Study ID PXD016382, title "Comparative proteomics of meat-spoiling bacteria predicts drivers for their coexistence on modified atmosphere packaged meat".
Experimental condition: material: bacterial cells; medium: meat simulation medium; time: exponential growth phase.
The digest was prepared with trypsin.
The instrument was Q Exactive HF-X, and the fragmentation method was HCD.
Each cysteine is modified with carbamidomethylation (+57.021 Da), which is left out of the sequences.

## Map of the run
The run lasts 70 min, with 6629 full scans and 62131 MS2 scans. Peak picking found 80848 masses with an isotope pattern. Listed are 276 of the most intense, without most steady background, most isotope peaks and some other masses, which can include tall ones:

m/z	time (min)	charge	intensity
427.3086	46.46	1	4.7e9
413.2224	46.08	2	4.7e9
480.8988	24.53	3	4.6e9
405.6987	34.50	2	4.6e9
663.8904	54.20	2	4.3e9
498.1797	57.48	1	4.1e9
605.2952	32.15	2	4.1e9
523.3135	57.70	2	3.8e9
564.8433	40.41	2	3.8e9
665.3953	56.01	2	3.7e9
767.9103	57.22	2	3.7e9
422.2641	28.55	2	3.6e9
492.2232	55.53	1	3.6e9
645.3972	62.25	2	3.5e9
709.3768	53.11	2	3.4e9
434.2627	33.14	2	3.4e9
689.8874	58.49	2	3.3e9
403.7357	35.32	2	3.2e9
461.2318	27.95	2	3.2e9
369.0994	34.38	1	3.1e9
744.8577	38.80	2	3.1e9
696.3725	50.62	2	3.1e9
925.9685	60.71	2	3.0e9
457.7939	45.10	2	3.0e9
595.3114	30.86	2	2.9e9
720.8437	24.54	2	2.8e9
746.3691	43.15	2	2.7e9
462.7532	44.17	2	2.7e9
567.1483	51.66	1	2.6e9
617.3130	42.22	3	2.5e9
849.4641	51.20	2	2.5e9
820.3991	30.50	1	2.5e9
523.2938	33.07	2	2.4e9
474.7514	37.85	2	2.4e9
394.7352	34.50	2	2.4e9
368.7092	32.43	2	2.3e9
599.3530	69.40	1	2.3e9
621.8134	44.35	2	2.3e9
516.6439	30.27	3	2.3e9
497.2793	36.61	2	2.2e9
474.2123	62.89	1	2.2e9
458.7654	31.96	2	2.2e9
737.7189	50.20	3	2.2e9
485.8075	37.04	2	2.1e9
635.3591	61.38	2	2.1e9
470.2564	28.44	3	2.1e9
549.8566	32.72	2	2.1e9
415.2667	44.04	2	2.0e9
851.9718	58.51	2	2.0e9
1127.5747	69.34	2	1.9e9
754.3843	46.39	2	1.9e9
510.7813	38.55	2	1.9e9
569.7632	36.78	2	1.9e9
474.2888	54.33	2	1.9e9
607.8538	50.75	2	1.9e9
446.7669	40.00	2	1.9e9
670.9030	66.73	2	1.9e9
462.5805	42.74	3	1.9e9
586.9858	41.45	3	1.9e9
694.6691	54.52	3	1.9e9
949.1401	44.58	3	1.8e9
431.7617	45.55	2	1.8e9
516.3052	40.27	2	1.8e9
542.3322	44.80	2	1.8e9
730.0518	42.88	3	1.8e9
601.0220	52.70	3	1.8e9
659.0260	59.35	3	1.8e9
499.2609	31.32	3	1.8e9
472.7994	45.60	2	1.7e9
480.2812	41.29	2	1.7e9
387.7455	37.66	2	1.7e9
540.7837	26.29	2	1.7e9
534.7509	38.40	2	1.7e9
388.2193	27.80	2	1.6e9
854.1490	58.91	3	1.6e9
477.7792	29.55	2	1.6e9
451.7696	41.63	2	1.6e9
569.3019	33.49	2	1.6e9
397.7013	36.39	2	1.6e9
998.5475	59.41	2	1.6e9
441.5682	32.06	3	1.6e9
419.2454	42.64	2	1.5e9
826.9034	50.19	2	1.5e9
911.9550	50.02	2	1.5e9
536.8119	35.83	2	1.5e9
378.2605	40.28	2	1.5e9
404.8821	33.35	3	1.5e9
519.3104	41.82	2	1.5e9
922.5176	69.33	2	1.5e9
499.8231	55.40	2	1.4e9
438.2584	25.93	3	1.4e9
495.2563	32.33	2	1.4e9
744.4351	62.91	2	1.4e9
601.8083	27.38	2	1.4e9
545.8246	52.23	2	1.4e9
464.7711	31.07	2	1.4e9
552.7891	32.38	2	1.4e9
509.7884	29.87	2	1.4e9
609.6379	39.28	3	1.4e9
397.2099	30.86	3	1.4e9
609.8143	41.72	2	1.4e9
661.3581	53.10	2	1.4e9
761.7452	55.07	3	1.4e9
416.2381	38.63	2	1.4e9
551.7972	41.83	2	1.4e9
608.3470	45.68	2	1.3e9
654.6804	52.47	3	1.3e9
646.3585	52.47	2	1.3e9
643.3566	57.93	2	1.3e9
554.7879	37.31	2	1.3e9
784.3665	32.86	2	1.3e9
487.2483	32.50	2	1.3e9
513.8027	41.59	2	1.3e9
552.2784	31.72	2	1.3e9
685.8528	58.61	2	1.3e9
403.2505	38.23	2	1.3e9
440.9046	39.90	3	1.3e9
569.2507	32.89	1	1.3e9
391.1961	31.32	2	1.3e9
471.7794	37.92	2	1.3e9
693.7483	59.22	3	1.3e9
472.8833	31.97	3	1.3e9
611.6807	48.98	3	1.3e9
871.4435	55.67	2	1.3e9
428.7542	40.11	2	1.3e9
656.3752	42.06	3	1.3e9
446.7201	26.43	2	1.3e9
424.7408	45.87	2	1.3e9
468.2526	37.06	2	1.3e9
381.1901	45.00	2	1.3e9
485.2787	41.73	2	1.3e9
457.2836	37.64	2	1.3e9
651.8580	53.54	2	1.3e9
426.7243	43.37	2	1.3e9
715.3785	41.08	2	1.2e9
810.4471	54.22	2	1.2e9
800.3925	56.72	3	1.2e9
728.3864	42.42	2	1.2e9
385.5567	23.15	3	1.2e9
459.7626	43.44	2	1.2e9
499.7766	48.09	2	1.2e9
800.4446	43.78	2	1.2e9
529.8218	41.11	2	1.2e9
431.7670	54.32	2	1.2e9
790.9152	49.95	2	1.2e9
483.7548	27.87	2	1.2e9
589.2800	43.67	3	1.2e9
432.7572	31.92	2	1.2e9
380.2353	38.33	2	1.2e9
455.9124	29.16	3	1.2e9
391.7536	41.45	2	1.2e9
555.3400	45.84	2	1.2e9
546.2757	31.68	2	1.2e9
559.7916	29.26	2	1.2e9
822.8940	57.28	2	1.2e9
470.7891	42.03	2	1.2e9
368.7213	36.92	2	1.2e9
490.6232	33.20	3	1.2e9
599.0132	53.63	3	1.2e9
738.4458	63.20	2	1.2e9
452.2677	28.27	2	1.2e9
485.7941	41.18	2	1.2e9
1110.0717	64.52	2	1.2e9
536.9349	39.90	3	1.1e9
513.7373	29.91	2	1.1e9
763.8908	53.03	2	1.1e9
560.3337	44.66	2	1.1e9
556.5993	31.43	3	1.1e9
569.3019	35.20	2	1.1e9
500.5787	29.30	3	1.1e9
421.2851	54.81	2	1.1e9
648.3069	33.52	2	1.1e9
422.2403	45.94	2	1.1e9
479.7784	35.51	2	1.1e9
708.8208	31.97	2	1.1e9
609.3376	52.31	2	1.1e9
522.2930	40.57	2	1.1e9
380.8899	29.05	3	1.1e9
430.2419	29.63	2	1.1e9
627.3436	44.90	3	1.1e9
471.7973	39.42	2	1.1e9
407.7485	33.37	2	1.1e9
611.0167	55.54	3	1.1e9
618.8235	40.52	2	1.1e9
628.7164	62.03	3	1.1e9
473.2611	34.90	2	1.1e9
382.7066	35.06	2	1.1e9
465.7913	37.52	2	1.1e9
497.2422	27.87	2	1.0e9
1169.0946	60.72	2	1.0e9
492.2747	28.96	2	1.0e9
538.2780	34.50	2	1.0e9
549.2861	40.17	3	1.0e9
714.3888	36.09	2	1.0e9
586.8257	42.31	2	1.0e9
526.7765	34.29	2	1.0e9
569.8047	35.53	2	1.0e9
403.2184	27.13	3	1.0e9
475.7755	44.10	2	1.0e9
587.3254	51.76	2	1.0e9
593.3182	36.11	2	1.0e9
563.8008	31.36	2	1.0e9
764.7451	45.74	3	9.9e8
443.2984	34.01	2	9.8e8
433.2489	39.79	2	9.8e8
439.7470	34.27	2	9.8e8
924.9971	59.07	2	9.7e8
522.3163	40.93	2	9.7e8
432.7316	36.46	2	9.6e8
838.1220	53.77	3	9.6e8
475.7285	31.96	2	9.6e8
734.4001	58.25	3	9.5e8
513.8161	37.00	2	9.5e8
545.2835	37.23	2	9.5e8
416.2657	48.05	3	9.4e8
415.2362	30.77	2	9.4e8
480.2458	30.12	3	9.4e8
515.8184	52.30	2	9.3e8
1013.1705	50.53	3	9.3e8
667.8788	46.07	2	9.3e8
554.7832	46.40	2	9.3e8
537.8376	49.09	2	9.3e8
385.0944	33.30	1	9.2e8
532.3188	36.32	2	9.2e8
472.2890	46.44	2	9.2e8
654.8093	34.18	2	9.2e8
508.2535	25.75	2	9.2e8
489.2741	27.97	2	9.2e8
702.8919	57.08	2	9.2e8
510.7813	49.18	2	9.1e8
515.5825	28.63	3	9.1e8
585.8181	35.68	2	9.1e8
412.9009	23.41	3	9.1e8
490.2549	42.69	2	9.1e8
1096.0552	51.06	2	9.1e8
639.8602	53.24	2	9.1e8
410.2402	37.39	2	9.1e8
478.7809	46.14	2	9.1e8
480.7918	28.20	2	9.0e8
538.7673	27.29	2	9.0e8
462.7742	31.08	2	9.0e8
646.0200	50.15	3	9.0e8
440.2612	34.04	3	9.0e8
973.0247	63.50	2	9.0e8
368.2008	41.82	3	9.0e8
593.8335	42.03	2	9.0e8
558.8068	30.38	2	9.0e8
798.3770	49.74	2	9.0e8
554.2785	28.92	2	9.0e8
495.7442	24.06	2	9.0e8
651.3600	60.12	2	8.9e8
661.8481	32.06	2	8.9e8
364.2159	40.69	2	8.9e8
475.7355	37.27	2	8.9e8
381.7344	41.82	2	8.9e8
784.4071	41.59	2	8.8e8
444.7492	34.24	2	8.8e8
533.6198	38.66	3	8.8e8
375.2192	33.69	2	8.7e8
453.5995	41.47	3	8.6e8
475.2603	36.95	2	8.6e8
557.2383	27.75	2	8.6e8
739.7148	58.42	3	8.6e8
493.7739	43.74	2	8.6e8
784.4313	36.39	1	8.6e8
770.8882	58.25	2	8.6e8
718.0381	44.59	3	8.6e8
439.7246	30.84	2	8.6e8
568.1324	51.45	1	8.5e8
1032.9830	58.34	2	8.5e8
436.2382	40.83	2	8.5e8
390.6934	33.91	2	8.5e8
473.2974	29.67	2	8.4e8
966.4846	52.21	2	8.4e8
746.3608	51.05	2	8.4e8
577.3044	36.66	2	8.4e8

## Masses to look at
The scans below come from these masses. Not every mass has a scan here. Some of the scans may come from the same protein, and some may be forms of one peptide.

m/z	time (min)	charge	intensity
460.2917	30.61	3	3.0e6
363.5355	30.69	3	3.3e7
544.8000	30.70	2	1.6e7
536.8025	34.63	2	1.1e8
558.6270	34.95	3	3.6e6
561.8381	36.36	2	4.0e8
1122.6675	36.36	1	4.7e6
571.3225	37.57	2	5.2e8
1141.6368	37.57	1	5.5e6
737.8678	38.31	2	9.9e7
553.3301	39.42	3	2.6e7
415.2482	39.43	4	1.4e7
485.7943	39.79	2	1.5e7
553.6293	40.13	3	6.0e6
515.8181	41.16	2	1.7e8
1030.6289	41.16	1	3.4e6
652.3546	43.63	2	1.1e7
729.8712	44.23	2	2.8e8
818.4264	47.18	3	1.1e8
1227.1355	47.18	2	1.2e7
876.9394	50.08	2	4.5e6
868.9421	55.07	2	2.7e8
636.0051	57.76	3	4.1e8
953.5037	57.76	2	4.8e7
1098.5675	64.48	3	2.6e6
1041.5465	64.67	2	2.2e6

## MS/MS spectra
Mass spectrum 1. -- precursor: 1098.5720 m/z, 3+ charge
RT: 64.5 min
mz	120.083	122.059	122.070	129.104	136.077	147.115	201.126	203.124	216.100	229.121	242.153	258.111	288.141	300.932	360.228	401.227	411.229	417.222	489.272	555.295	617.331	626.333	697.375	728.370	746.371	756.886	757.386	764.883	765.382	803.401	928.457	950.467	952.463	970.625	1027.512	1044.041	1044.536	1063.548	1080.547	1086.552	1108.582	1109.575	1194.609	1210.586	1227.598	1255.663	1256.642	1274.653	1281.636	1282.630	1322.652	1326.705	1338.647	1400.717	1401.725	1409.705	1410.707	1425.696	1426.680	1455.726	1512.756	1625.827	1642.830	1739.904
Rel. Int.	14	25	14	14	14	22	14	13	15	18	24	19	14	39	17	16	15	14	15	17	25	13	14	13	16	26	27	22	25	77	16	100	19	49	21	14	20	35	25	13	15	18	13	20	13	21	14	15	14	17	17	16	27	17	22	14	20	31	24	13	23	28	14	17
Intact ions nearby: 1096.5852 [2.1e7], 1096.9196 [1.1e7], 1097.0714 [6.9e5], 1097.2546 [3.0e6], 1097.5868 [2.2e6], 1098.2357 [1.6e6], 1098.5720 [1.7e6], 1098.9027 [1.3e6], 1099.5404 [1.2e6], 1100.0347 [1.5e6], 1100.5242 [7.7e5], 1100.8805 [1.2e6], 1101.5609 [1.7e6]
Ranking:
  MVGIILASHGEFAEGILQSGAM(ox)IFGEQENVK at M+2 (0.98)
Assigned peaks: immonium F 120.083, y1-H2O 129.104, y1 147.115, a2 203.124, int(QS) 216.100, int(LQ) 242.153, int(EQ) 258.111, b3 288.141, y3 360.228, b4 401.227, y4 489.272, y5 617.331, b14²⁺ 728.370, y6 746.371, b15²⁺ 756.886, b15²⁺ 13C 757.386, y7 803.401, y8 950.467, y9 1063.548, b11 1108.582, y10 1210.586, b12 1255.663, y12-CH4SO 1274.653, y11 1281.636, y11 13C 1282.630, b13 1326.705, y12 1338.647, y13 1425.696, b14 1455.726, b15 1512.756, b16 1625.827

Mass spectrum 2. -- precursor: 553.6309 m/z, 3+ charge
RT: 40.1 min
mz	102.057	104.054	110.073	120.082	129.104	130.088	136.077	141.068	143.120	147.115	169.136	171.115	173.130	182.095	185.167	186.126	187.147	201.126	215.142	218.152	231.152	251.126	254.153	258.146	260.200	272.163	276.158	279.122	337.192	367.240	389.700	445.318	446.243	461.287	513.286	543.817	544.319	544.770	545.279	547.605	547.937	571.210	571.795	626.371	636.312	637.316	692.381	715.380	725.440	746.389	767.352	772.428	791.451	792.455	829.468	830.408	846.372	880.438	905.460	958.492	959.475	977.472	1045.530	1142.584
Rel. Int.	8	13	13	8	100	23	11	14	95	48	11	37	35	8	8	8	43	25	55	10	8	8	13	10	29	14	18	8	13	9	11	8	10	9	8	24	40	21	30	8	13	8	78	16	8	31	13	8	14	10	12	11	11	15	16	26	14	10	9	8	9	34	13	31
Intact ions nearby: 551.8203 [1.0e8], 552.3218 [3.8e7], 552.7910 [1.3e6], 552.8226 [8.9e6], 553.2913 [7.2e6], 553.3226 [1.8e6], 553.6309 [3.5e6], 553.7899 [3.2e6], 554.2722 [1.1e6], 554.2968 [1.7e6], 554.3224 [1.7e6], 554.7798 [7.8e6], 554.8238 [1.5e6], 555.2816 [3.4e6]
Ranking:
  AVTLMPSEGPDDVKAK at M+1 (0.99)
Assigned peaks: immonium E 102.057, immonium M 104.054, y1-H2O 129.104, y1-NH3 130.088, a2 143.120, y1 147.115, b2 171.115, y2-NH3 201.126, y2 218.152, b3-H2O 254.153, b3 272.163, b4-H2O 367.240, y4 445.318, y11²⁺ 571.795, y12²⁺ 637.316, y7 772.428, y9 958.492, y10 1045.530, y11 1142.584

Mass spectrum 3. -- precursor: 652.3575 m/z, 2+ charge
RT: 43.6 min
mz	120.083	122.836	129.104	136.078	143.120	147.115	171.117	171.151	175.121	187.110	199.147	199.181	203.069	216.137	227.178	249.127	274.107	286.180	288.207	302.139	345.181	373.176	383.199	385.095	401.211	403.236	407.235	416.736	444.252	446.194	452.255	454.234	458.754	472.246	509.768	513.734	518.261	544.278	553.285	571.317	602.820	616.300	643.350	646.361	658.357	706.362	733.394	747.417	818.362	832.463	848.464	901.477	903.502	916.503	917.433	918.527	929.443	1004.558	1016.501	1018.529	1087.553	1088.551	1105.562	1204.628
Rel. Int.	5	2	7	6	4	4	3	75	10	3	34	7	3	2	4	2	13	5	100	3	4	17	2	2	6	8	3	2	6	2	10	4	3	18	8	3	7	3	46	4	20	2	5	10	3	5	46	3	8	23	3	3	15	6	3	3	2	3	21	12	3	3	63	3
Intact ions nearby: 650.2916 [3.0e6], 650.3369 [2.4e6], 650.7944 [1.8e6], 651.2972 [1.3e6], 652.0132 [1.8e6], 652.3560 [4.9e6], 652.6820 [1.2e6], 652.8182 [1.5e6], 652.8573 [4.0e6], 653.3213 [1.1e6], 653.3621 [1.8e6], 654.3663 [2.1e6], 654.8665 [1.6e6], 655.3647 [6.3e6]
Ranking:
  VVSDAVSKDDLR (0.99)
Assigned peaks: int(AV-CO) 143.120, int(AV) 171.117, a2 171.151, y1 175.121, int(VS) 187.110, b2 199.147, int(SD) 203.069, int(SK) 216.137, int(SDA) 274.107, b3 286.180, y2 288.207, int(VSD) 302.139, int(VSDA) 373.176, b4-H2O 383.199, b4 401.211, y3 403.236, y7²⁺ 416.736, a5 444.252, int(SKDD) 446.194, y8²⁺ 452.255, b5-H2O 454.234, b5 472.246, y9²⁺ 509.768, y4 518.261, y10-H2O²⁺ 544.278, y10²⁺ 553.285, b6 571.317, y11²⁺ 602.820, precursor-H2O²⁺ 643.350, y5 646.361, y6 733.394, y7 832.463, b9 901.477, y8 903.502, b10 1016.501, y9 1018.529, y10-H2O 1087.553, y10-H2O 13C 1088.551, y10 1105.562, y11 1204.628

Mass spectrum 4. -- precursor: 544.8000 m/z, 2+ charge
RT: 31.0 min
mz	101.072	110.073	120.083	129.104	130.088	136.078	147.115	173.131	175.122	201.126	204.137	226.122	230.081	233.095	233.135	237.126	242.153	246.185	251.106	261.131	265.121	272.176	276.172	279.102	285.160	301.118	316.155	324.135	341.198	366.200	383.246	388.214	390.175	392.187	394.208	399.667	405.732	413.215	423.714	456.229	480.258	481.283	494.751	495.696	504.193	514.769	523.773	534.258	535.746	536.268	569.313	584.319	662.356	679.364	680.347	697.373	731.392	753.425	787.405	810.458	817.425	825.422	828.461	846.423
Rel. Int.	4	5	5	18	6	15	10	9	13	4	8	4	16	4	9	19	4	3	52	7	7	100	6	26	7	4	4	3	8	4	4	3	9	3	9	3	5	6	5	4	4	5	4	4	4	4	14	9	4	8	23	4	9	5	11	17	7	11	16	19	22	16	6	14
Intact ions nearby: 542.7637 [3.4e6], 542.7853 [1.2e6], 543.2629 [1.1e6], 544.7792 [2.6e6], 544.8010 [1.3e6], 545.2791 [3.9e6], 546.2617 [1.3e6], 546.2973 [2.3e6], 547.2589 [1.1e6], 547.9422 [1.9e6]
Ranking:
  M(ox)IEIAKDPR (0.98)
Assigned peaks: y1 175.122, a2 233.135, b2 261.131, y2 272.176, y5-NH3²⁺ 285.160, b3 390.175, y7-H2O²⁺ 405.732, y5-NH3 569.313, b7-CH4SO 753.425, y7-H2O 810.458, b7 817.425

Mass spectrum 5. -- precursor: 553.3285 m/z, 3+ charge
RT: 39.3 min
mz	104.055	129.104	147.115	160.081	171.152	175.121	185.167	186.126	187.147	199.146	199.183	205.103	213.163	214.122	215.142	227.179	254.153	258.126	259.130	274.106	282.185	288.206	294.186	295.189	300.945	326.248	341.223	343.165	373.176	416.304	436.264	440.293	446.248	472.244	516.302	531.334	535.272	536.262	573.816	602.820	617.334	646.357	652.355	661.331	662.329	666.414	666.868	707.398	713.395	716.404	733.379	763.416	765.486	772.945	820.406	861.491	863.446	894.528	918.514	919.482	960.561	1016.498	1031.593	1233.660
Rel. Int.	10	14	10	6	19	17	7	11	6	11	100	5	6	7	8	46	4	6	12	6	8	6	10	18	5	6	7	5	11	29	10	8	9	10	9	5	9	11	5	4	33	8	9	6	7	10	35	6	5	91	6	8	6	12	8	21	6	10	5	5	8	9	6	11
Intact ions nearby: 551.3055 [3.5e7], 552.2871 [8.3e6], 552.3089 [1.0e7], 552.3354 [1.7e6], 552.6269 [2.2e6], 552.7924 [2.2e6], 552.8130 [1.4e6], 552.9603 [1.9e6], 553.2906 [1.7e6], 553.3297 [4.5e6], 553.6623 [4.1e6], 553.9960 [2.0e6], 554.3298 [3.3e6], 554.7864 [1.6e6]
Ranking:
  IIVVSDAVSKDDLRK (0.99)
Assigned peaks: y1-H2O 129.104, y1 147.115, int(VV-CO) 171.152, int(IV-CO) 185.167, int(VV) 199.146, a2 199.183, int(IV) 213.163, b2 227.179, int(SDA) 274.106, b3 326.248, int(VSDA) 373.176, y3 416.304, int(KDDL) 472.244, y9²⁺ 516.302, y4 531.334, y10²⁺ 573.816, y11²⁺ 617.334, y5 646.357, y12²⁺ 666.868, y13-H2O²⁺ 707.398, y13²⁺ 716.404, y14²⁺ 772.945, y7 861.491, y8 960.561, y9 1031.593, y11 1233.660
Probable co-eluting peptide: NVEVGIAHIR [z=2] - y1 175.121, b2 214.122, y2 288.206, b3 343.165, y6 666.414, y7 765.486, y8 894.528

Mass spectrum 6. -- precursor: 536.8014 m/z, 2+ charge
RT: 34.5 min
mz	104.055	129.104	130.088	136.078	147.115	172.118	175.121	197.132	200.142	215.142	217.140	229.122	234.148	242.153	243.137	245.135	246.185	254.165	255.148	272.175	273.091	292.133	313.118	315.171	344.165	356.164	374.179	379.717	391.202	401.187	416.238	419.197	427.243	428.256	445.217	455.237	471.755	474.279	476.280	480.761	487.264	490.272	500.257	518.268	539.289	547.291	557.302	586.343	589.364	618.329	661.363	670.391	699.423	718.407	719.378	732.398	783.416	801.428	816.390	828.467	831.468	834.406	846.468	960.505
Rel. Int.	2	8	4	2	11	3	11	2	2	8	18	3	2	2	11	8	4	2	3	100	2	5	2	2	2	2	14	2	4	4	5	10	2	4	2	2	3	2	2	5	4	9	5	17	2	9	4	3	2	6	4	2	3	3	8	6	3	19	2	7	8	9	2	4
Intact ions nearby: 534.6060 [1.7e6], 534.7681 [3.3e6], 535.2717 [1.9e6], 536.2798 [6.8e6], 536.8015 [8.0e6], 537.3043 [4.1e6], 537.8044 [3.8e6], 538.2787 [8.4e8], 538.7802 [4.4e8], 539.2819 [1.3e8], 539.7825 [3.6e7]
Compared with scan 4, the neutral mass is about 16.00 Da lighter. The peaks in common include scan 4's y1 and y2. Moved by the same mass: that scan's b2 to 245.135, b3 to 374.179, b7 to 801.428.
Ranking:
  MIEIAKDPR (0.99)
Assigned peaks: immonium M 104.055, y1 175.121, int(AK) 200.142, int(IE-CO) 215.142, a2 217.140, int(IE) 243.137, b2 245.135, y2-H2O 254.165, y2-NH3 255.148, y2 272.175, int(AKD) 315.171, b3-H2O 356.164, b3 374.179, int(IAKD) 428.256, b4 487.264, y5 586.343, y6 699.423, b7-H2O 783.416, b7 801.428, y7 828.467

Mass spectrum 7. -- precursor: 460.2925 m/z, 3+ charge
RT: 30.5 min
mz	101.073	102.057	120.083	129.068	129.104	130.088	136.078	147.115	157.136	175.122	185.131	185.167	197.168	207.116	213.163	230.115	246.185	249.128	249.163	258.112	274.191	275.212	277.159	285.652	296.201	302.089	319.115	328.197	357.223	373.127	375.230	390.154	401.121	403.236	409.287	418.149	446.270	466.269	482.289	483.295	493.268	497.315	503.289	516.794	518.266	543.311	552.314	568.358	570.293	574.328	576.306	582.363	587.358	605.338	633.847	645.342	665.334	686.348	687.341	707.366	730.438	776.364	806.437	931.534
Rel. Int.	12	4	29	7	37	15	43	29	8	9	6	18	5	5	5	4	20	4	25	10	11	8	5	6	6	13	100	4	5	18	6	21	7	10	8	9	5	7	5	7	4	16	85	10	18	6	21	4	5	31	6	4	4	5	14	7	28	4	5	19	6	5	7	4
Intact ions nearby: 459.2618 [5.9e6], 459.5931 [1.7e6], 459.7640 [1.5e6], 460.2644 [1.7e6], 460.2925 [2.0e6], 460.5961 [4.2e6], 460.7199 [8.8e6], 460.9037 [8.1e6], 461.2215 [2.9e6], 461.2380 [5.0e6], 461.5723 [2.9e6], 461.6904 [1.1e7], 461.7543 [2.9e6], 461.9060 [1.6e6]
Ranking:
  KKLIEQAAPPGVK (0.35)
Assigned peaks: b2²⁺ 129.104, y1-NH3 130.088, y1 147.115, y2 246.185, y5 497.315

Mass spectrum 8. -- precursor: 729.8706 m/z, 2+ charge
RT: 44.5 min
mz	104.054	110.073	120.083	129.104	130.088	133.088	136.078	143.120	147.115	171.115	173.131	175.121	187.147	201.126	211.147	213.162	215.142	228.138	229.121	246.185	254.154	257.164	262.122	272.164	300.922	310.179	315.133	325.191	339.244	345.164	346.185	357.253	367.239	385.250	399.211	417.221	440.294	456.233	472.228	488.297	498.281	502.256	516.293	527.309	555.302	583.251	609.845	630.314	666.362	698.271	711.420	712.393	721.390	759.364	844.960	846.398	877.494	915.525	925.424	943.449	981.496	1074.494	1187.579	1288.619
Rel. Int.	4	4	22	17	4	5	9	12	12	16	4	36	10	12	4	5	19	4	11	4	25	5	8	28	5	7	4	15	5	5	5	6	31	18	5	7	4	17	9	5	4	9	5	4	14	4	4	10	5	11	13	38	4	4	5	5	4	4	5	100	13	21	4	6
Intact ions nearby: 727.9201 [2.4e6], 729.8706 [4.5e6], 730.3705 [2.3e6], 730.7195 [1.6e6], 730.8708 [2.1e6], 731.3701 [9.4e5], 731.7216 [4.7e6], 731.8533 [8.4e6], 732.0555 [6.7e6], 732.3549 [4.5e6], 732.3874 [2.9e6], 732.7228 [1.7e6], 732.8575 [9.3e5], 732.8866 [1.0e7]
Ranking:
  AVTLMPSEGPDDVK (0.99)
Assigned peaks: immonium M 104.054, y1-H2O 129.104, y1-NH3 130.088, a2 143.120, y1 147.115, b2 171.115, int(VT-CO) 173.131, int(TL-CO) 187.147, int(VT) 201.126, int(TL) 215.142, y2 246.185, b3-H2O 254.154, b3 272.164, int(TLM) 346.185, a4 357.253, b4-H2O 367.239, b4 385.250, y9²⁺ 472.228, a5 488.297, b5-H2O 498.281, b5 516.293, y6 630.314, y7 759.364, y8 846.398, y9 943.449, y10 1074.494, y11 1187.579, y12 1288.619

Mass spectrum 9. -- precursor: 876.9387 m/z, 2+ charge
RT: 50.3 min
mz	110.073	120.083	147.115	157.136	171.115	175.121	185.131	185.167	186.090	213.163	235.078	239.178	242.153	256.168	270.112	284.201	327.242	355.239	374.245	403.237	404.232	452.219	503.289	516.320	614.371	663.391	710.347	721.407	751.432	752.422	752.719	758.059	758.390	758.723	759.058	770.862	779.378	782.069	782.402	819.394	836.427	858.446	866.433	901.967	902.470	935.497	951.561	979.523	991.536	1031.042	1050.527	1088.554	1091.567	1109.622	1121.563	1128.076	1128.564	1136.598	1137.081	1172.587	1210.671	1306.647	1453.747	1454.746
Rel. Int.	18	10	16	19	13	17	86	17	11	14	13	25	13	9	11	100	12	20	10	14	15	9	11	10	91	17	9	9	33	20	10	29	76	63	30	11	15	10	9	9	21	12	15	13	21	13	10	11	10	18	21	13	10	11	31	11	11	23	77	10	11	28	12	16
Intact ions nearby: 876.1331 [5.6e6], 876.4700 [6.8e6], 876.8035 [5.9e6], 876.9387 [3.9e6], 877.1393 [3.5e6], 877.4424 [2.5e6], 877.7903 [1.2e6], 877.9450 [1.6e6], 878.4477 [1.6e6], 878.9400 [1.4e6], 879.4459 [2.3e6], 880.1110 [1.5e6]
Ranking:
  VLSM(ox)GQADVDAFENLK (0.99)
Assigned peaks: immonium F 120.083, y1 147.115, a2 185.167, b2 213.163, y3 374.245, y4 503.289, y14²⁺ 770.862, y7-NH3 819.394, y7 836.427, y8 935.497, y9 1050.527, y10 1121.563, y12 1306.647

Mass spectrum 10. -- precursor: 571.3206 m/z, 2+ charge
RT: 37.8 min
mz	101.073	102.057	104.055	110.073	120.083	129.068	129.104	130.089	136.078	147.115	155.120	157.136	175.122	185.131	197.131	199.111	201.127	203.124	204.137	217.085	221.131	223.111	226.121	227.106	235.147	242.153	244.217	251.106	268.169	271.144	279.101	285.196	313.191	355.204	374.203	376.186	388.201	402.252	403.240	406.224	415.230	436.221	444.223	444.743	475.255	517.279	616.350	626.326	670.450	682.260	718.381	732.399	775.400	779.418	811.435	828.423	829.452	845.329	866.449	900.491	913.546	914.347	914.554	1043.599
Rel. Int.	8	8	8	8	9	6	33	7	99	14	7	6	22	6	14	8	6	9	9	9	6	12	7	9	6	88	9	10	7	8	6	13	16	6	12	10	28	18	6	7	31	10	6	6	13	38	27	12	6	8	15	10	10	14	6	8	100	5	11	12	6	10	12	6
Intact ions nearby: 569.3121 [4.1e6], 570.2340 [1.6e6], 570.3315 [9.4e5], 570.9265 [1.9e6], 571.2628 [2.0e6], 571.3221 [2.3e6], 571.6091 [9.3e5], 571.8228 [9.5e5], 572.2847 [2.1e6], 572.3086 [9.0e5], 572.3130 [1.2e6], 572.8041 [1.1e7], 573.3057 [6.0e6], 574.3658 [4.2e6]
Ranking:
  GALAPGTVVGDGK (0.99)
Assigned peaks: a2 101.073, b2 129.068, y1-H2O 129.104, y1-NH3 130.089, y1 147.115, y2 204.137, int(APG) 226.121, b3 242.153, a4 285.196, b4 313.191, int(PGTV) 355.204, y4 376.186, y9-H2O²⁺ 406.224, y9²⁺ 415.230, y5 475.255, y8 732.399, y9-H2O 811.435, y9 829.452, y10 900.491

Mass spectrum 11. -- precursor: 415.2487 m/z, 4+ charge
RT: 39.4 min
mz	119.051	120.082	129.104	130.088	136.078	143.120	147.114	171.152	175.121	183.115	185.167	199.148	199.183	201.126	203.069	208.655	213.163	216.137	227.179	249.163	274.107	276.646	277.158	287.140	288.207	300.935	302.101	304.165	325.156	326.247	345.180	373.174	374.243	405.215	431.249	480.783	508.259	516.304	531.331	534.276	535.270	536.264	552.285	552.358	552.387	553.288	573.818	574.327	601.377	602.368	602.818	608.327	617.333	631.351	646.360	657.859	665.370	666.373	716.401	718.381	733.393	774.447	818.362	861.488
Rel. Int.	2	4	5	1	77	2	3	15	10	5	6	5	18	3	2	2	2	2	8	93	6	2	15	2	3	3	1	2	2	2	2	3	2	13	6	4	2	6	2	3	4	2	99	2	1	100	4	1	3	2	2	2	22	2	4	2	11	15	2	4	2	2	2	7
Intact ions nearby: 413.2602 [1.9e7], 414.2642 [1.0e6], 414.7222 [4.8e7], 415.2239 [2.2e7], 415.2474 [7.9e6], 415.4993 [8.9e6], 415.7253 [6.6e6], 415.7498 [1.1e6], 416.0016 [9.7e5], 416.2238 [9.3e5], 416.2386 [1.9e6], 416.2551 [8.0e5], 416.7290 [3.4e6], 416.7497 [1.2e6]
The same neutral mass as scan 5, in a different charge state and at about the same time. Recurring here: scan 5's y1, y4, y5, y7, y9²⁺, y10²⁺, y11²⁺ and y13²⁺.
Ranking:
  IIVVSDAVSKDDLRK (0.99)
Assigned peaks: y1-H2O 129.104, y1-NH3 130.088, y1 147.114, a2 199.183, y3²⁺ 208.655, b2 227.179, b3 326.247, y7²⁺ 431.249, y8²⁺ 480.783, y9²⁺ 516.304, y4 531.331, y10²⁺ 573.818, y11-H2O²⁺ 608.327, y11²⁺ 617.333, y5 646.360, y12-H2O²⁺ 657.859, y13²⁺ 716.401, y7 861.488

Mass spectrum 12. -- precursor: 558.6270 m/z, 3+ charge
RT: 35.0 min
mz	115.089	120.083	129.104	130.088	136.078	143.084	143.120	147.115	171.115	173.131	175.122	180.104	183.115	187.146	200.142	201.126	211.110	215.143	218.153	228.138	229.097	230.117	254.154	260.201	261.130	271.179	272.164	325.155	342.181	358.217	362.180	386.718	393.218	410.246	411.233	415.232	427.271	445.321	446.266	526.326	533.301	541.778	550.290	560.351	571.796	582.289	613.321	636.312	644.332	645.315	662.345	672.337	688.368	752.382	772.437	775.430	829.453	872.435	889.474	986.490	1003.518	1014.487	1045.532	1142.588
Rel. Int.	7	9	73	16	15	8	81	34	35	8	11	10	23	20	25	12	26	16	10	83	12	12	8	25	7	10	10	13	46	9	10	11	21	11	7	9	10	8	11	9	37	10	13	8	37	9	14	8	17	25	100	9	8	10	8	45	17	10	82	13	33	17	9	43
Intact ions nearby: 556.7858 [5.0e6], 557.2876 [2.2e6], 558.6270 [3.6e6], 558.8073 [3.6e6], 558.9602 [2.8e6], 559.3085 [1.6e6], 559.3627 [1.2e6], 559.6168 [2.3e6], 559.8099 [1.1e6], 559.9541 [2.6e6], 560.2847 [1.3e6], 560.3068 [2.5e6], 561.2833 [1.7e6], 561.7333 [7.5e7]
Against scan 8, this peptide measures about 215.13 Da heavier. Recurring here: that scan's b2, b3 and y1.
Ranking:
  AVTLM(ox)PSEGPDDVKAK (0.99)
Assigned peaks: y1-H2O 129.104, y1-NH3 130.088, a2 143.120, y1 147.115, b2 171.115, y2-H2O 200.142, y2-NH3 201.126, y2 218.153, b3-H2O 254.154, b3 272.164, int(TLM(ox)) 362.180, y7²⁺ 386.718, y8²⁺ 415.232, y4 445.321, y5 560.351, y11²⁺ 571.796, y12-H2O²⁺ 636.312, y12²⁺ 645.315, y14²⁺ 752.382, y7 772.437, y8 829.453, y10 1045.532, y11 1142.588

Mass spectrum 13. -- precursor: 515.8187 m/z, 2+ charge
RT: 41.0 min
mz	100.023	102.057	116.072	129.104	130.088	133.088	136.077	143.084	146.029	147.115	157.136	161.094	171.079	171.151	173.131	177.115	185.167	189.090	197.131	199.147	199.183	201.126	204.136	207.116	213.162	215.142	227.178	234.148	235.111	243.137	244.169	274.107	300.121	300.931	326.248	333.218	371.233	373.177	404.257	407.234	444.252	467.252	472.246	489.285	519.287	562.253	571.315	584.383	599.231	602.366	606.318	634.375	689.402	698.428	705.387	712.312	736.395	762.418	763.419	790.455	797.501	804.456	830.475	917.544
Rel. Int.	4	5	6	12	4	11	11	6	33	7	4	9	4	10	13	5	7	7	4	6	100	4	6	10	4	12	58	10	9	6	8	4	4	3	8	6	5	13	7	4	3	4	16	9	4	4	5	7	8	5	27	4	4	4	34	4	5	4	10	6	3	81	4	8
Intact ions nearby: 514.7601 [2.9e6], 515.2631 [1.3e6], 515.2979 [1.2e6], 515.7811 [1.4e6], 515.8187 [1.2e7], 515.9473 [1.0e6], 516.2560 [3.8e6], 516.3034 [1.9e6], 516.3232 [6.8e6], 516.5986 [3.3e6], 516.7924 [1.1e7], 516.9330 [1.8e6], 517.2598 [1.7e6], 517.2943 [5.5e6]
Relative to scan 5, the neutral mass is about 627.34 Da lighter. The peaks in common include scan 5's b2, b3 and y1. Moved by the same mass: scan 5's y7 to 234.148 (y2 here), y8 to 333.218 (y3 here), y9 to 404.257 (y4 here), y11 to 606.318 (y6 here).
Ranking:
  IIVVSDAVSK (0.99)
Assigned peaks: y1-H2O 129.104, y1-NH3 130.088, y1 147.115, int(VV-CO) 171.151, int(IV-CO) 185.167, int(VV) 199.147, a2 199.183, int(IV) 213.162, b2 227.178, y2 234.148, int(SDA) 274.107, b3 326.248, y3 333.218, int(VSDA) 373.177, y4 404.257, y5 519.287, y6 606.318, y7 705.387, y8 804.456, y9 917.544

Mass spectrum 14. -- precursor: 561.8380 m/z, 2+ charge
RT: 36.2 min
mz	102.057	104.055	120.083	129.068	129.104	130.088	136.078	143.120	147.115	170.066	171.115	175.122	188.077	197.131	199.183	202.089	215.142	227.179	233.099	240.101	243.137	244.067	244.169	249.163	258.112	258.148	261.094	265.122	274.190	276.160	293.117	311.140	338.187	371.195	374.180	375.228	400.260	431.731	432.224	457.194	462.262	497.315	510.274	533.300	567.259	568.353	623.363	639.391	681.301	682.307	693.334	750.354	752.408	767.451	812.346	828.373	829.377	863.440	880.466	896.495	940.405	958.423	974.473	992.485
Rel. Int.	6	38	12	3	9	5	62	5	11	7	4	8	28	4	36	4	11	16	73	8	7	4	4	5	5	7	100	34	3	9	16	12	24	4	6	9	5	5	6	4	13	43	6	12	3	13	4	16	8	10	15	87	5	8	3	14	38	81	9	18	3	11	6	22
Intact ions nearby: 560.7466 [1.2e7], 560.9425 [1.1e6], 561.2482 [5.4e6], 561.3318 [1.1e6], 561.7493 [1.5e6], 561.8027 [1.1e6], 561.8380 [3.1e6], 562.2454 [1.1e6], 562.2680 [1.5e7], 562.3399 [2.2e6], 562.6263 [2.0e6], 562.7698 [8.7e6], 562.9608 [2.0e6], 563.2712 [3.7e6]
Ranking:
  LIEQAAPPGVK (0.99)
Assigned peaks: immonium E 102.057, y1-H2O 129.104, y1-NH3 130.088, y1 147.115, a2 199.183, b2 227.179, y5²⁺ 249.163, y4 400.260, y5 497.315, y6 568.353, y7 639.391, y8 767.451, y9 896.495
Probable co-eluting peptide: MEIGCASVEK [z=2] - b2 261.094, y2 276.160, b3 374.180, y3 375.228, y4 462.262, y5 533.300, y6 693.334, y7 750.354, y8 863.440, y9 992.485

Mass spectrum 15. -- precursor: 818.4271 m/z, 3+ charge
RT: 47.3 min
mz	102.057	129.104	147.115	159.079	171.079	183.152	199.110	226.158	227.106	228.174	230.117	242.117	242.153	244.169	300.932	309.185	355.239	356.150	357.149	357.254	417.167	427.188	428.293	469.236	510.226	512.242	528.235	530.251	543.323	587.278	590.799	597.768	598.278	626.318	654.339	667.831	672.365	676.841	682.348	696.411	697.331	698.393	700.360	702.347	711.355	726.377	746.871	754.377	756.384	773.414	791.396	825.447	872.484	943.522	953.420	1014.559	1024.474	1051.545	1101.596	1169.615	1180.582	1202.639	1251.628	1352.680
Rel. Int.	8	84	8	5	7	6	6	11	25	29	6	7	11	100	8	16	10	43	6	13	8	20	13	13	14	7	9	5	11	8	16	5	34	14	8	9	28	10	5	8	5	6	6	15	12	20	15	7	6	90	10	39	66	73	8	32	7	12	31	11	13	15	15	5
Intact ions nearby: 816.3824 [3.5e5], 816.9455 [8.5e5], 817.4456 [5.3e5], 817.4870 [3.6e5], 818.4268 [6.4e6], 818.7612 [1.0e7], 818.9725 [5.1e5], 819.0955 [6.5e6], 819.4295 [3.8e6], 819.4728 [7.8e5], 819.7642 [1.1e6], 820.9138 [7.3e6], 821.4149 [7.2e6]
Ranking:
  VKPEELEPEEATSAAVTEDALPK (0.99)
Assigned peaks: immonium E 102.057, y1-H2O 129.104, y1 147.115, int(SA) 159.079, int(PE-CO) 199.110, y2-H2O 226.158, int(PE) 227.106, b2 228.174, int(SAA) 230.117, int(AAV) 242.153, y2 244.169, int(PEE) 356.150, y3 357.254, int(TEDA) 417.167, int(PEEA) 427.188, y4 428.293, int(PEEL) 469.236, int(PEEAT) 528.235, y5 543.323, b10²⁺ 590.799, int(PEELE) 598.278, b11²⁺ 626.318, b12-H2O²⁺ 667.831, y6 672.365, b12²⁺ 676.841, b13-H2O²⁺ 711.355, b14-H2O²⁺ 746.871, y7-NH3 756.384, y7 773.414, b15²⁺ 791.396, b7 825.447, y8 872.484, y9 943.522, y10 1014.559, b9 1051.545, y11 1101.596, b10 1180.582, y12 1202.639, b11 1251.628, b12 1352.680

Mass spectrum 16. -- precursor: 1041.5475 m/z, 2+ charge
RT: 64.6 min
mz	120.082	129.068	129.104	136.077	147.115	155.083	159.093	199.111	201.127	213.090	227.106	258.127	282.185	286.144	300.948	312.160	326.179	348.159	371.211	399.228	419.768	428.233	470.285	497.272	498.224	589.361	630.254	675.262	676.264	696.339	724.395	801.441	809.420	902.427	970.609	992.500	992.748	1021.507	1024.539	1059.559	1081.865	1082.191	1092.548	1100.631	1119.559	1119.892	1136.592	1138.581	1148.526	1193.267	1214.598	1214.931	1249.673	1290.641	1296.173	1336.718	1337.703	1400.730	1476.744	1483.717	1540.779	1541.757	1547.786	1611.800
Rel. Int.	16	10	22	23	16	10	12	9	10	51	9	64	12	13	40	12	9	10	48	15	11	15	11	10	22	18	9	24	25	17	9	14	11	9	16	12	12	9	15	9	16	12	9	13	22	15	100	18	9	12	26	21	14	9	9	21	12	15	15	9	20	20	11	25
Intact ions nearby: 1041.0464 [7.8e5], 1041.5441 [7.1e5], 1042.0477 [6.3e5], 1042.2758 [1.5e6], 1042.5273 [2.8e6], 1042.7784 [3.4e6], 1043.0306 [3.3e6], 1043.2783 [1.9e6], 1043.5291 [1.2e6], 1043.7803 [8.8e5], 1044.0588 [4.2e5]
Ranking:
  WAIVAGM(ox)SLPMVIEAYASR at M+1 (0.99)
Assigned peaks: immonium Y 136.077, immonium W 159.093, b2 258.127, b3 371.211, b4 470.285, y6 696.339, y7 809.420, y9-H2O 1021.507, b10-H2O 1024.539, y10-NH3 1119.559, y10 1136.592, y11 1249.673, y12 1336.718, y13 1483.717, y14 1540.779, y15 1611.800

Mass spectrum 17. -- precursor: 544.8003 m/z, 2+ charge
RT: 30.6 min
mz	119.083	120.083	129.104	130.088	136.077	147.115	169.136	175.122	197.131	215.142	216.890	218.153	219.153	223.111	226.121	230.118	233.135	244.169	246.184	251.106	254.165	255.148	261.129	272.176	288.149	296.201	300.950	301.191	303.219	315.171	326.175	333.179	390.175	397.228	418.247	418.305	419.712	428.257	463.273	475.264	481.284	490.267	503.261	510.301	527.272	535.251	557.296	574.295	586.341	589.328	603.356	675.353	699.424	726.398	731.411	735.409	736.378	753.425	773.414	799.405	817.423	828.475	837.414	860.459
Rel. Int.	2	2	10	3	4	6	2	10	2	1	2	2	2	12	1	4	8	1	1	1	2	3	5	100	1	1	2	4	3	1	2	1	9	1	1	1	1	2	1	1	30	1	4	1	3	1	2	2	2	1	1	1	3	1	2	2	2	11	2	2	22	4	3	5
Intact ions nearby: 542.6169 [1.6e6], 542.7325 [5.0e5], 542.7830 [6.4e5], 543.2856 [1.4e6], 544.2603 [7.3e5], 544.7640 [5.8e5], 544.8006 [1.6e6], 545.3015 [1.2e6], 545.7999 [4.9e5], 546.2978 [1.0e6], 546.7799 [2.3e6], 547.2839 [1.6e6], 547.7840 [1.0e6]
Same precursor as scan 4 and at about the same time. The peaks in common include scan 4's b2, b3, b7, y1 and y2.
Ranking:
  M(ox)IEIAKDPR (0.99)
Assigned peaks: y1 175.122, b2-CH4SO 197.131, a2 233.135, y2-H2O 254.165, y2-NH3 255.148, b2 261.129, y2 272.176, int(AKD) 315.171, b3-CH4SO 326.175, b3 390.175, int(IAKD) 428.257, a4 475.264, b4 503.261, b5-CH4SO 510.301, b5 574.295, y5 586.341, y6 699.424, b7-CH4SO 753.425, b7-H2O 799.405, b7 817.423, y7 828.475

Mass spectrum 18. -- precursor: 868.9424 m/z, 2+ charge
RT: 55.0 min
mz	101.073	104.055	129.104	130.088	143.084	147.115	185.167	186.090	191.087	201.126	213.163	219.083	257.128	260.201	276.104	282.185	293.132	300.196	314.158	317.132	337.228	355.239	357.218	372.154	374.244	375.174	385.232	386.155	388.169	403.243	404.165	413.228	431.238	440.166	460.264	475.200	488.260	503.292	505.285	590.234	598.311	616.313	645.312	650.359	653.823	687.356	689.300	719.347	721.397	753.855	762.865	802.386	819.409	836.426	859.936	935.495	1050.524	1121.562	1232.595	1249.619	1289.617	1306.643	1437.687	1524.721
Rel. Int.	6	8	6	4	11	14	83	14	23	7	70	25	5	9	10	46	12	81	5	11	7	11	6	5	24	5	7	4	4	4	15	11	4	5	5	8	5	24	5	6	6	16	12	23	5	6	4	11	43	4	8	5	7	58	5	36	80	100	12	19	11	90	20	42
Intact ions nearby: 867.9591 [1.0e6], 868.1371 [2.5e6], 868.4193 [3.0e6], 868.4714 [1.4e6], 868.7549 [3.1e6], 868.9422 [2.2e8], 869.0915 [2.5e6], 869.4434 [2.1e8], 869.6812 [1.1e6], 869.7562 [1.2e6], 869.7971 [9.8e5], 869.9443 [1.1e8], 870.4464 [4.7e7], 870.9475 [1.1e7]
Against scan 9, this peptide measures about 15.99 Da lighter. Recurring here: scan 9's y1, y3, y4, y7, y8, y9, y10 and y12. Shifted by that mass, divided by the ion's charge: scan 9's y14²⁺ to 762.865.
Ranking:
  VLSMGQADVDAFENLK (0.99)
Assigned peaks: immonium Q 101.073, immonium M 104.055, y1-H2O 129.104, y1-NH3 130.088, y1 147.115, a2 185.167, int(GQ) 186.090, int(SM-CO) 191.087, int(LS) 201.126, b2 213.163, int(SM) 219.083, int(GQA) 257.128, y2 260.201, int(SMG) 276.104, b3-H2O 282.185, b3 300.196, int(MGQ) 317.132, y3-NH3 357.218, int(GQAD) 372.154, y3 374.244, int(MGQA) 388.169, a4 403.243, int(SMGQ) 404.165, b4-H2O 413.228, b4 431.238, a5 460.264, b5 488.260, y4 503.292, b6-H2O 598.311, y12-NH3²⁺ 645.312, y5 650.359, y12²⁺ 653.823, b7 687.356, y13²⁺ 719.347, y6 721.397, y14-H2O²⁺ 753.855, y14²⁺ 762.865, b8 802.386, y15²⁺ 819.409, y7 836.426, precursor-H2O²⁺ 859.936, y8 935.495, y9 1050.524, y10 1121.562, y11-NH3 1232.595, y11 1249.619, y12-NH3 1289.617, y12 1306.643, y13 1437.687, y14 1524.721

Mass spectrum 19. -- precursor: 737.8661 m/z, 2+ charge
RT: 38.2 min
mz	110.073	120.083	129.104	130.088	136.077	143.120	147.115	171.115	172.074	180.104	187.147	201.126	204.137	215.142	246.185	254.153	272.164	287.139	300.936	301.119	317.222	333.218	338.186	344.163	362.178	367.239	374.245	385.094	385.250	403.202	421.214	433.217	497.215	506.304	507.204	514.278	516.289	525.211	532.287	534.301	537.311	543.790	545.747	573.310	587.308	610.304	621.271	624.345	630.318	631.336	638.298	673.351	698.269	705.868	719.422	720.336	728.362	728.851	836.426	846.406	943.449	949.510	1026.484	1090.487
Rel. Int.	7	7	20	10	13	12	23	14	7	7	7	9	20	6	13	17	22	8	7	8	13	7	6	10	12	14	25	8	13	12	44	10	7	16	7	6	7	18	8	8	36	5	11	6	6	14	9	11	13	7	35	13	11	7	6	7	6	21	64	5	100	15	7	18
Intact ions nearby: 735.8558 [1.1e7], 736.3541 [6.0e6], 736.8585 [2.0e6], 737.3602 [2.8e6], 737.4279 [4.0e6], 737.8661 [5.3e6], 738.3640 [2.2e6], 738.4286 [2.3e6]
Relative to scan 8, this peptide measures about 15.99 Da heavier. Recurring here: scan 8's b2, b3, b4, y1, y2, y6 and y9. Shifted by that mass: scan 8's b5 to 532.287, y10 to 1090.487.
Ranking:
  AVTLM(ox)PSEGPDDVK (0.99)
Assigned peaks: y1-H2O 129.104, y1-NH3 130.088, a2 143.120, y1 147.115, b2 171.115, y2 246.185, b3-H2O 254.153, b3 272.164, int(TLM(ox)) 362.178, b4-H2O 367.239, b4 385.250, b5-H2O 514.278, b5 532.287, y10²⁺ 545.747, y6 630.318, precursor-CH4SO²⁺ 705.868, y9 943.449, y10-CH4SO 1026.484, y10 1090.487

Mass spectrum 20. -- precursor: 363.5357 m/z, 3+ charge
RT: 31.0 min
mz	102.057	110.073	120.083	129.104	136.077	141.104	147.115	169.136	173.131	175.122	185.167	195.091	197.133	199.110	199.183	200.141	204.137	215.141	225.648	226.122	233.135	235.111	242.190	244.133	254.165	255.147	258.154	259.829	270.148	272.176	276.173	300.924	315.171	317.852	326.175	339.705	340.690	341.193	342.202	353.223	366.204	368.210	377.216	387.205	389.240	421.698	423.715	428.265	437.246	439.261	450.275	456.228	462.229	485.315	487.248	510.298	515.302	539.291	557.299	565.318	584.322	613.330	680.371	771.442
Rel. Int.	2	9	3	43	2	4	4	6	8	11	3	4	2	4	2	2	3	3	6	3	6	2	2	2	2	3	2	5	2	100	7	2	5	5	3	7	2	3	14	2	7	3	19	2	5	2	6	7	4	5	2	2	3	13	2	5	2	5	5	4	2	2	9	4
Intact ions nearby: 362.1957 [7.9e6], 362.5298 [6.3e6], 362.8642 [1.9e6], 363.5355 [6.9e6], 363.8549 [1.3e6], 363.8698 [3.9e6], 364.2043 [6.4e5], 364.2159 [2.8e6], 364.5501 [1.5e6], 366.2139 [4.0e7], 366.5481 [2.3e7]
Ranking:
  MIEISKDPR (0.55)
Assigned peaks: immonium E 102.057, y1 175.122, y2-H2O 254.165, y2-NH3 255.147, y4²⁺ 258.154, y2 272.176, y3 387.205, y4 515.302, y5-H2O 584.322

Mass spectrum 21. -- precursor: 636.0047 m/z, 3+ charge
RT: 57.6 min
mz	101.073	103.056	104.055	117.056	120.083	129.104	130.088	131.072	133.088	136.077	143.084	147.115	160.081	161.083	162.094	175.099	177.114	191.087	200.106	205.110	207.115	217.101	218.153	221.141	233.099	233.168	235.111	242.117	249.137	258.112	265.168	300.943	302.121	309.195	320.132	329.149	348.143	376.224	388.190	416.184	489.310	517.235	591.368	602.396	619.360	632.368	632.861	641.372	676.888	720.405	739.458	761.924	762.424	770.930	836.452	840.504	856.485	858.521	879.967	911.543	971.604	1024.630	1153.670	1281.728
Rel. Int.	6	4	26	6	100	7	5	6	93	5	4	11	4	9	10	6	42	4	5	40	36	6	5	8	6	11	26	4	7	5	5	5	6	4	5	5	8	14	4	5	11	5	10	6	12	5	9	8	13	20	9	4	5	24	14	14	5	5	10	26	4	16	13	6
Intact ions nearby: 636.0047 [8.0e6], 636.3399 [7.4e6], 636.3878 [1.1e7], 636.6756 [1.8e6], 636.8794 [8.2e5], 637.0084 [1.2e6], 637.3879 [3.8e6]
Ranking:
  FSMTSAQEIATHIIGTAK (0.70)
  FSMTSAQEIATHILGTAK (0.30)
Assigned peaks under the best match: immonium Q 101.073, immonium M 104.055, immonium F 120.083, y1-H2O 129.104, y1-NH3 130.088, y1 147.115, int(AQ) 200.106, a2 207.115, b2-H2O 217.101, y2 218.153, int(MT) 233.099, b2 235.111, int(QE) 258.112, int(SMT-H2O) 302.121, int(SMT) 320.132, int(AQE) 329.149, b3-H2O 348.143, y4 376.224, int(TSAQ) 388.190, int(SAQE) 416.184, y5 489.310, y6 602.396, y12-H2O²⁺ 632.368, y12-NH3²⁺ 632.861, y12²⁺ 641.372, y13²⁺ 676.888, y14²⁺ 720.405, y7 739.458, y15-H2O²⁺ 761.924, y15-NH3²⁺ 762.424, y15²⁺ 770.930, y16²⁺ 836.452, y8 840.504, y17²⁺ 879.967, y9 911.543, y10 1024.630, y11 1153.670, y12 1281.728

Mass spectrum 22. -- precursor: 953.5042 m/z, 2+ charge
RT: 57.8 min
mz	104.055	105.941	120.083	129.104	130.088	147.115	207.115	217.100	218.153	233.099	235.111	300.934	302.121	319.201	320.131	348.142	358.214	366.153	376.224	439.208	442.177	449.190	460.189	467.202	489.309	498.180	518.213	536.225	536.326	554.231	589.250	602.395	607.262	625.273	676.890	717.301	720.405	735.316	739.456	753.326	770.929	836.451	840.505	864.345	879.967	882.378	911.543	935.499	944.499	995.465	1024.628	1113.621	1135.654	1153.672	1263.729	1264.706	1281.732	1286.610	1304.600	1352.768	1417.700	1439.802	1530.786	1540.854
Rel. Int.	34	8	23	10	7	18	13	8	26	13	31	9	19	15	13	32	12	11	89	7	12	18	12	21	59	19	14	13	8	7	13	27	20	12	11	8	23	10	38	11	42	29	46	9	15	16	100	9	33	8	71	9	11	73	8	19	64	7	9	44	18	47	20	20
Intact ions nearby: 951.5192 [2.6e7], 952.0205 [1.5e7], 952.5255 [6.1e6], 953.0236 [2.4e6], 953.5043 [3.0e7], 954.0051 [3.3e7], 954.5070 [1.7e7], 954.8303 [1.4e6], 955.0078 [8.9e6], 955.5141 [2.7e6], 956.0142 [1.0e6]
Ranking:
  FSMTSAQEIATHIIGTAK (0.70)
  FSMTSAQEIATHILGTAK (0.30)
Assigned peaks under the best match: immonium M 104.055, immonium F 120.083, y1-H2O 129.104, y1-NH3 130.088, y1 147.115, a2 207.115, b2-H2O 217.100, y2 218.153, int(MT) 233.099, b2 235.111, int(SMT-H2O) 302.121, y3 319.201, int(SMT) 320.131, b3-H2O 348.142, y4-H2O 358.214, b3 366.153, y4 376.224, a4 439.208, b4-H2O 449.190, b4 467.202, y5 489.309, b5-H2O 536.225, b5 554.231, y6 602.395, b6-H2O 607.262, b6 625.273, y13²⁺ 676.890, y14²⁺ 720.405, b7-H2O 735.316, y7 739.456, b7 753.326, y15²⁺ 770.929, y16²⁺ 836.451, y8 840.505, y17²⁺ 879.967, b8 882.378, y9 911.543, precursor-H2O²⁺ 944.499, b9 995.465, y10 1024.628, y11-H2O 1135.654, y11 1153.672, y12-H2O 1263.729, y12-NH3 1264.706, y12 1281.732, b12-H2O 1286.610, b12 1304.600, y13 1352.768, b13 1417.700, y14 1439.802, b14 1530.786, y15 1540.854

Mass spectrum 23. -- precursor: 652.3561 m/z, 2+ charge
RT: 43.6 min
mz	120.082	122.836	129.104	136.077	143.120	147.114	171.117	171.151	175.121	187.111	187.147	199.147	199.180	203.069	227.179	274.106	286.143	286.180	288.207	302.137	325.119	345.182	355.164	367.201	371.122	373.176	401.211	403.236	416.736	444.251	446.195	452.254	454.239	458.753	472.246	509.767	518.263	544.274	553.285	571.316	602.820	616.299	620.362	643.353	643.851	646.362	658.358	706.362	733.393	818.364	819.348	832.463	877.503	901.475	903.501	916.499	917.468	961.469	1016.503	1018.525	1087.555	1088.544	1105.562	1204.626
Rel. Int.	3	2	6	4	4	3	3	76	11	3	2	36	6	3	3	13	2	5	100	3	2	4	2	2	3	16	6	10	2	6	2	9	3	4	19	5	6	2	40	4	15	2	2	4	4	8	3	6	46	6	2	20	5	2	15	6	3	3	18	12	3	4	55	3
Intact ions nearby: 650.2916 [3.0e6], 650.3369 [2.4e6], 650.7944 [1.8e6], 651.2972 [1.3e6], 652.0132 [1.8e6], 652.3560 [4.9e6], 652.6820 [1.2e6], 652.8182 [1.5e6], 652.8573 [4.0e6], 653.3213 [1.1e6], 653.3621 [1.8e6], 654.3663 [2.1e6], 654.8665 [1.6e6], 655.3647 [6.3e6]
Same precursor as scan 3 and at about the same time. Shared peaks include that scan's y8, y8²⁺, y9, y9²⁺, y10, y10²⁺, y11 and y11²⁺.
Ranking:
  VVSDAVSKDDLR (0.99)
Assigned peaks: int(AV-CO) 143.120, int(AV) 171.117, a2 171.151, y1 175.121, int(VS) 187.111, b2 199.147, int(SD) 203.069, int(SDA) 274.106, int(DAV) 286.143, b3 286.180, y2 288.207, int(VSD) 302.137, y6²⁺ 367.201, int(VSDA) 373.176, b4 401.211, y3 403.236, y7²⁺ 416.736, a5 444.251, int(SKDD) 446.195, y8²⁺ 452.254, b5-H2O 454.239, b5 472.246, y9²⁺ 509.767, y4 518.263, y10²⁺ 553.285, b6 571.316, y11²⁺ 602.820, precursor-H2O²⁺ 643.353, precursor-H2O²⁺ 13C 643.851, y5 646.362, y6 733.393, y7 832.463, b9 901.475, y8 903.501, b10 1016.503, y9 1018.525, y10-H2O 1087.555, y10-NH3 1088.544, y10 1105.562, y11 1204.626

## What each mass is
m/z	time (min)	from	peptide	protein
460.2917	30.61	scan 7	KKLIEQAAPPGVK (only a guess)	PTS system mannose-specific EIIAB component (A0AAW9JTM5), if the peptide is right
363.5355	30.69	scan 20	MIEISKDPR (uncertain)	-
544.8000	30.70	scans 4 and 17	M(ox)IEIAKDPR	PTS system mannose-specific EIIAB component (A0AAW9JTM5)
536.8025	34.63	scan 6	MIEIAKDPR	PTS system mannose-specific EIIAB component (A0AAW9JTM5)
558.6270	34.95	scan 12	AVTLM(ox)PSEGPDDVKAK	PTS system mannose-specific EIIAB component (A0AAW9JTM5)
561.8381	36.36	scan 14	LIEQAAPPGVK	PTS system mannose-specific EIIAB component (A0AAW9JTM5)
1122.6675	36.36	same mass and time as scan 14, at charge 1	LIEQAAPPGVK	PTS system mannose-specific EIIAB component (A0AAW9JTM5)
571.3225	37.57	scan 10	GALAPGTVVGDGK	PTS system mannose-specific EIIAB component (A0AAW9JTM5)
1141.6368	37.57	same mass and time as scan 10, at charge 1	GALAPGTVVGDGK	PTS system mannose-specific EIIAB component (A0AAW9JTM5)
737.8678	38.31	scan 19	AVTLM(ox)PSEGPDDVK	PTS system mannose-specific EIIAB component (A0AAW9JTM5)
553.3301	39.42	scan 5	IIVVSDAVSKDDLRK	PTS system mannose-specific EIIAB component (A0AAW9JTM5)
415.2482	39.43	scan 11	IIVVSDAVSKDDLRK	PTS system mannose-specific EIIAB component (A0AAW9JTM5)
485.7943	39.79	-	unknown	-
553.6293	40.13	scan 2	AVTLMPSEGPDDVKAK at M+1	PTS system mannose-specific EIIAB component (A0AAW9JTM5)
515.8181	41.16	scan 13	IIVVSDAVSK	PTS system mannose-specific EIIAB component (A0AAW9JTM5)
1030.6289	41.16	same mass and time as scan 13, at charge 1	IIVVSDAVSK	PTS system mannose-specific EIIAB component (A0AAW9JTM5)
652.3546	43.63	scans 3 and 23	VVSDAVSKDDLR	PTS system mannose-specific EIIAB component (A0AAW9JTM5)
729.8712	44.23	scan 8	AVTLMPSEGPDDVK	PTS system mannose-specific EIIAB component (A0AAW9JTM5)
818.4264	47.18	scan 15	VKPEELEPEEATSAAVTEDALPK	PTS system mannose-specific EIIAB component (A0AAW9JTM5)
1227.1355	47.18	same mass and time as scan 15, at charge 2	VKPEELEPEEATSAAVTEDALPK	PTS system mannose-specific EIIAB component (A0AAW9JTM5)
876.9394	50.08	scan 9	VLSM(ox)GQADVDAFENLK	PTS system mannose-specific EIIAB component (A0AAW9JTM5)
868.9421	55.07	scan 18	VLSMGQADVDAFENLK	PTS system mannose-specific EIIAB component (A0AAW9JTM5)
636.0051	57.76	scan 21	FSMTSAQEIATHIIGTAK (I or L uncertain)	PTS system mannose-specific EIIAB component (A0AAW9JTM5)
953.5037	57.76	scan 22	FSMTSAQEIATHIIGTAK (I or L uncertain)	PTS system mannose-specific EIIAB component (A0AAW9JTM5)
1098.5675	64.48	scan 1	MVGIILASHGEFAEGILQSGAM(ox)IFGEQENVK at M+2	PTS system mannose-specific EIIAB component (A0AAW9JTM5)
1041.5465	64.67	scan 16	WAIVAGM(ox)SLPMVIEAYASR at M+1	PTS system mannose-specific EIIAB component (A0AAW9JTM5)

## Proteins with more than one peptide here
- Scans 1, 2, 3, 4, 5, 6, 8, 9, 10, 11, 12, 13, 14, 15, 16, 17, 18, 19, 21, 22 and 23: 13 peptides of PTS system mannose-specific EIIAB component (RAK27_14615, A0AAW9JTM5). These scans cover residues 1-47, 87-123, 128-163, 193-207, 209-219, 228-236 and 282-297 of its 330 residues. Scan 7 may belong here too.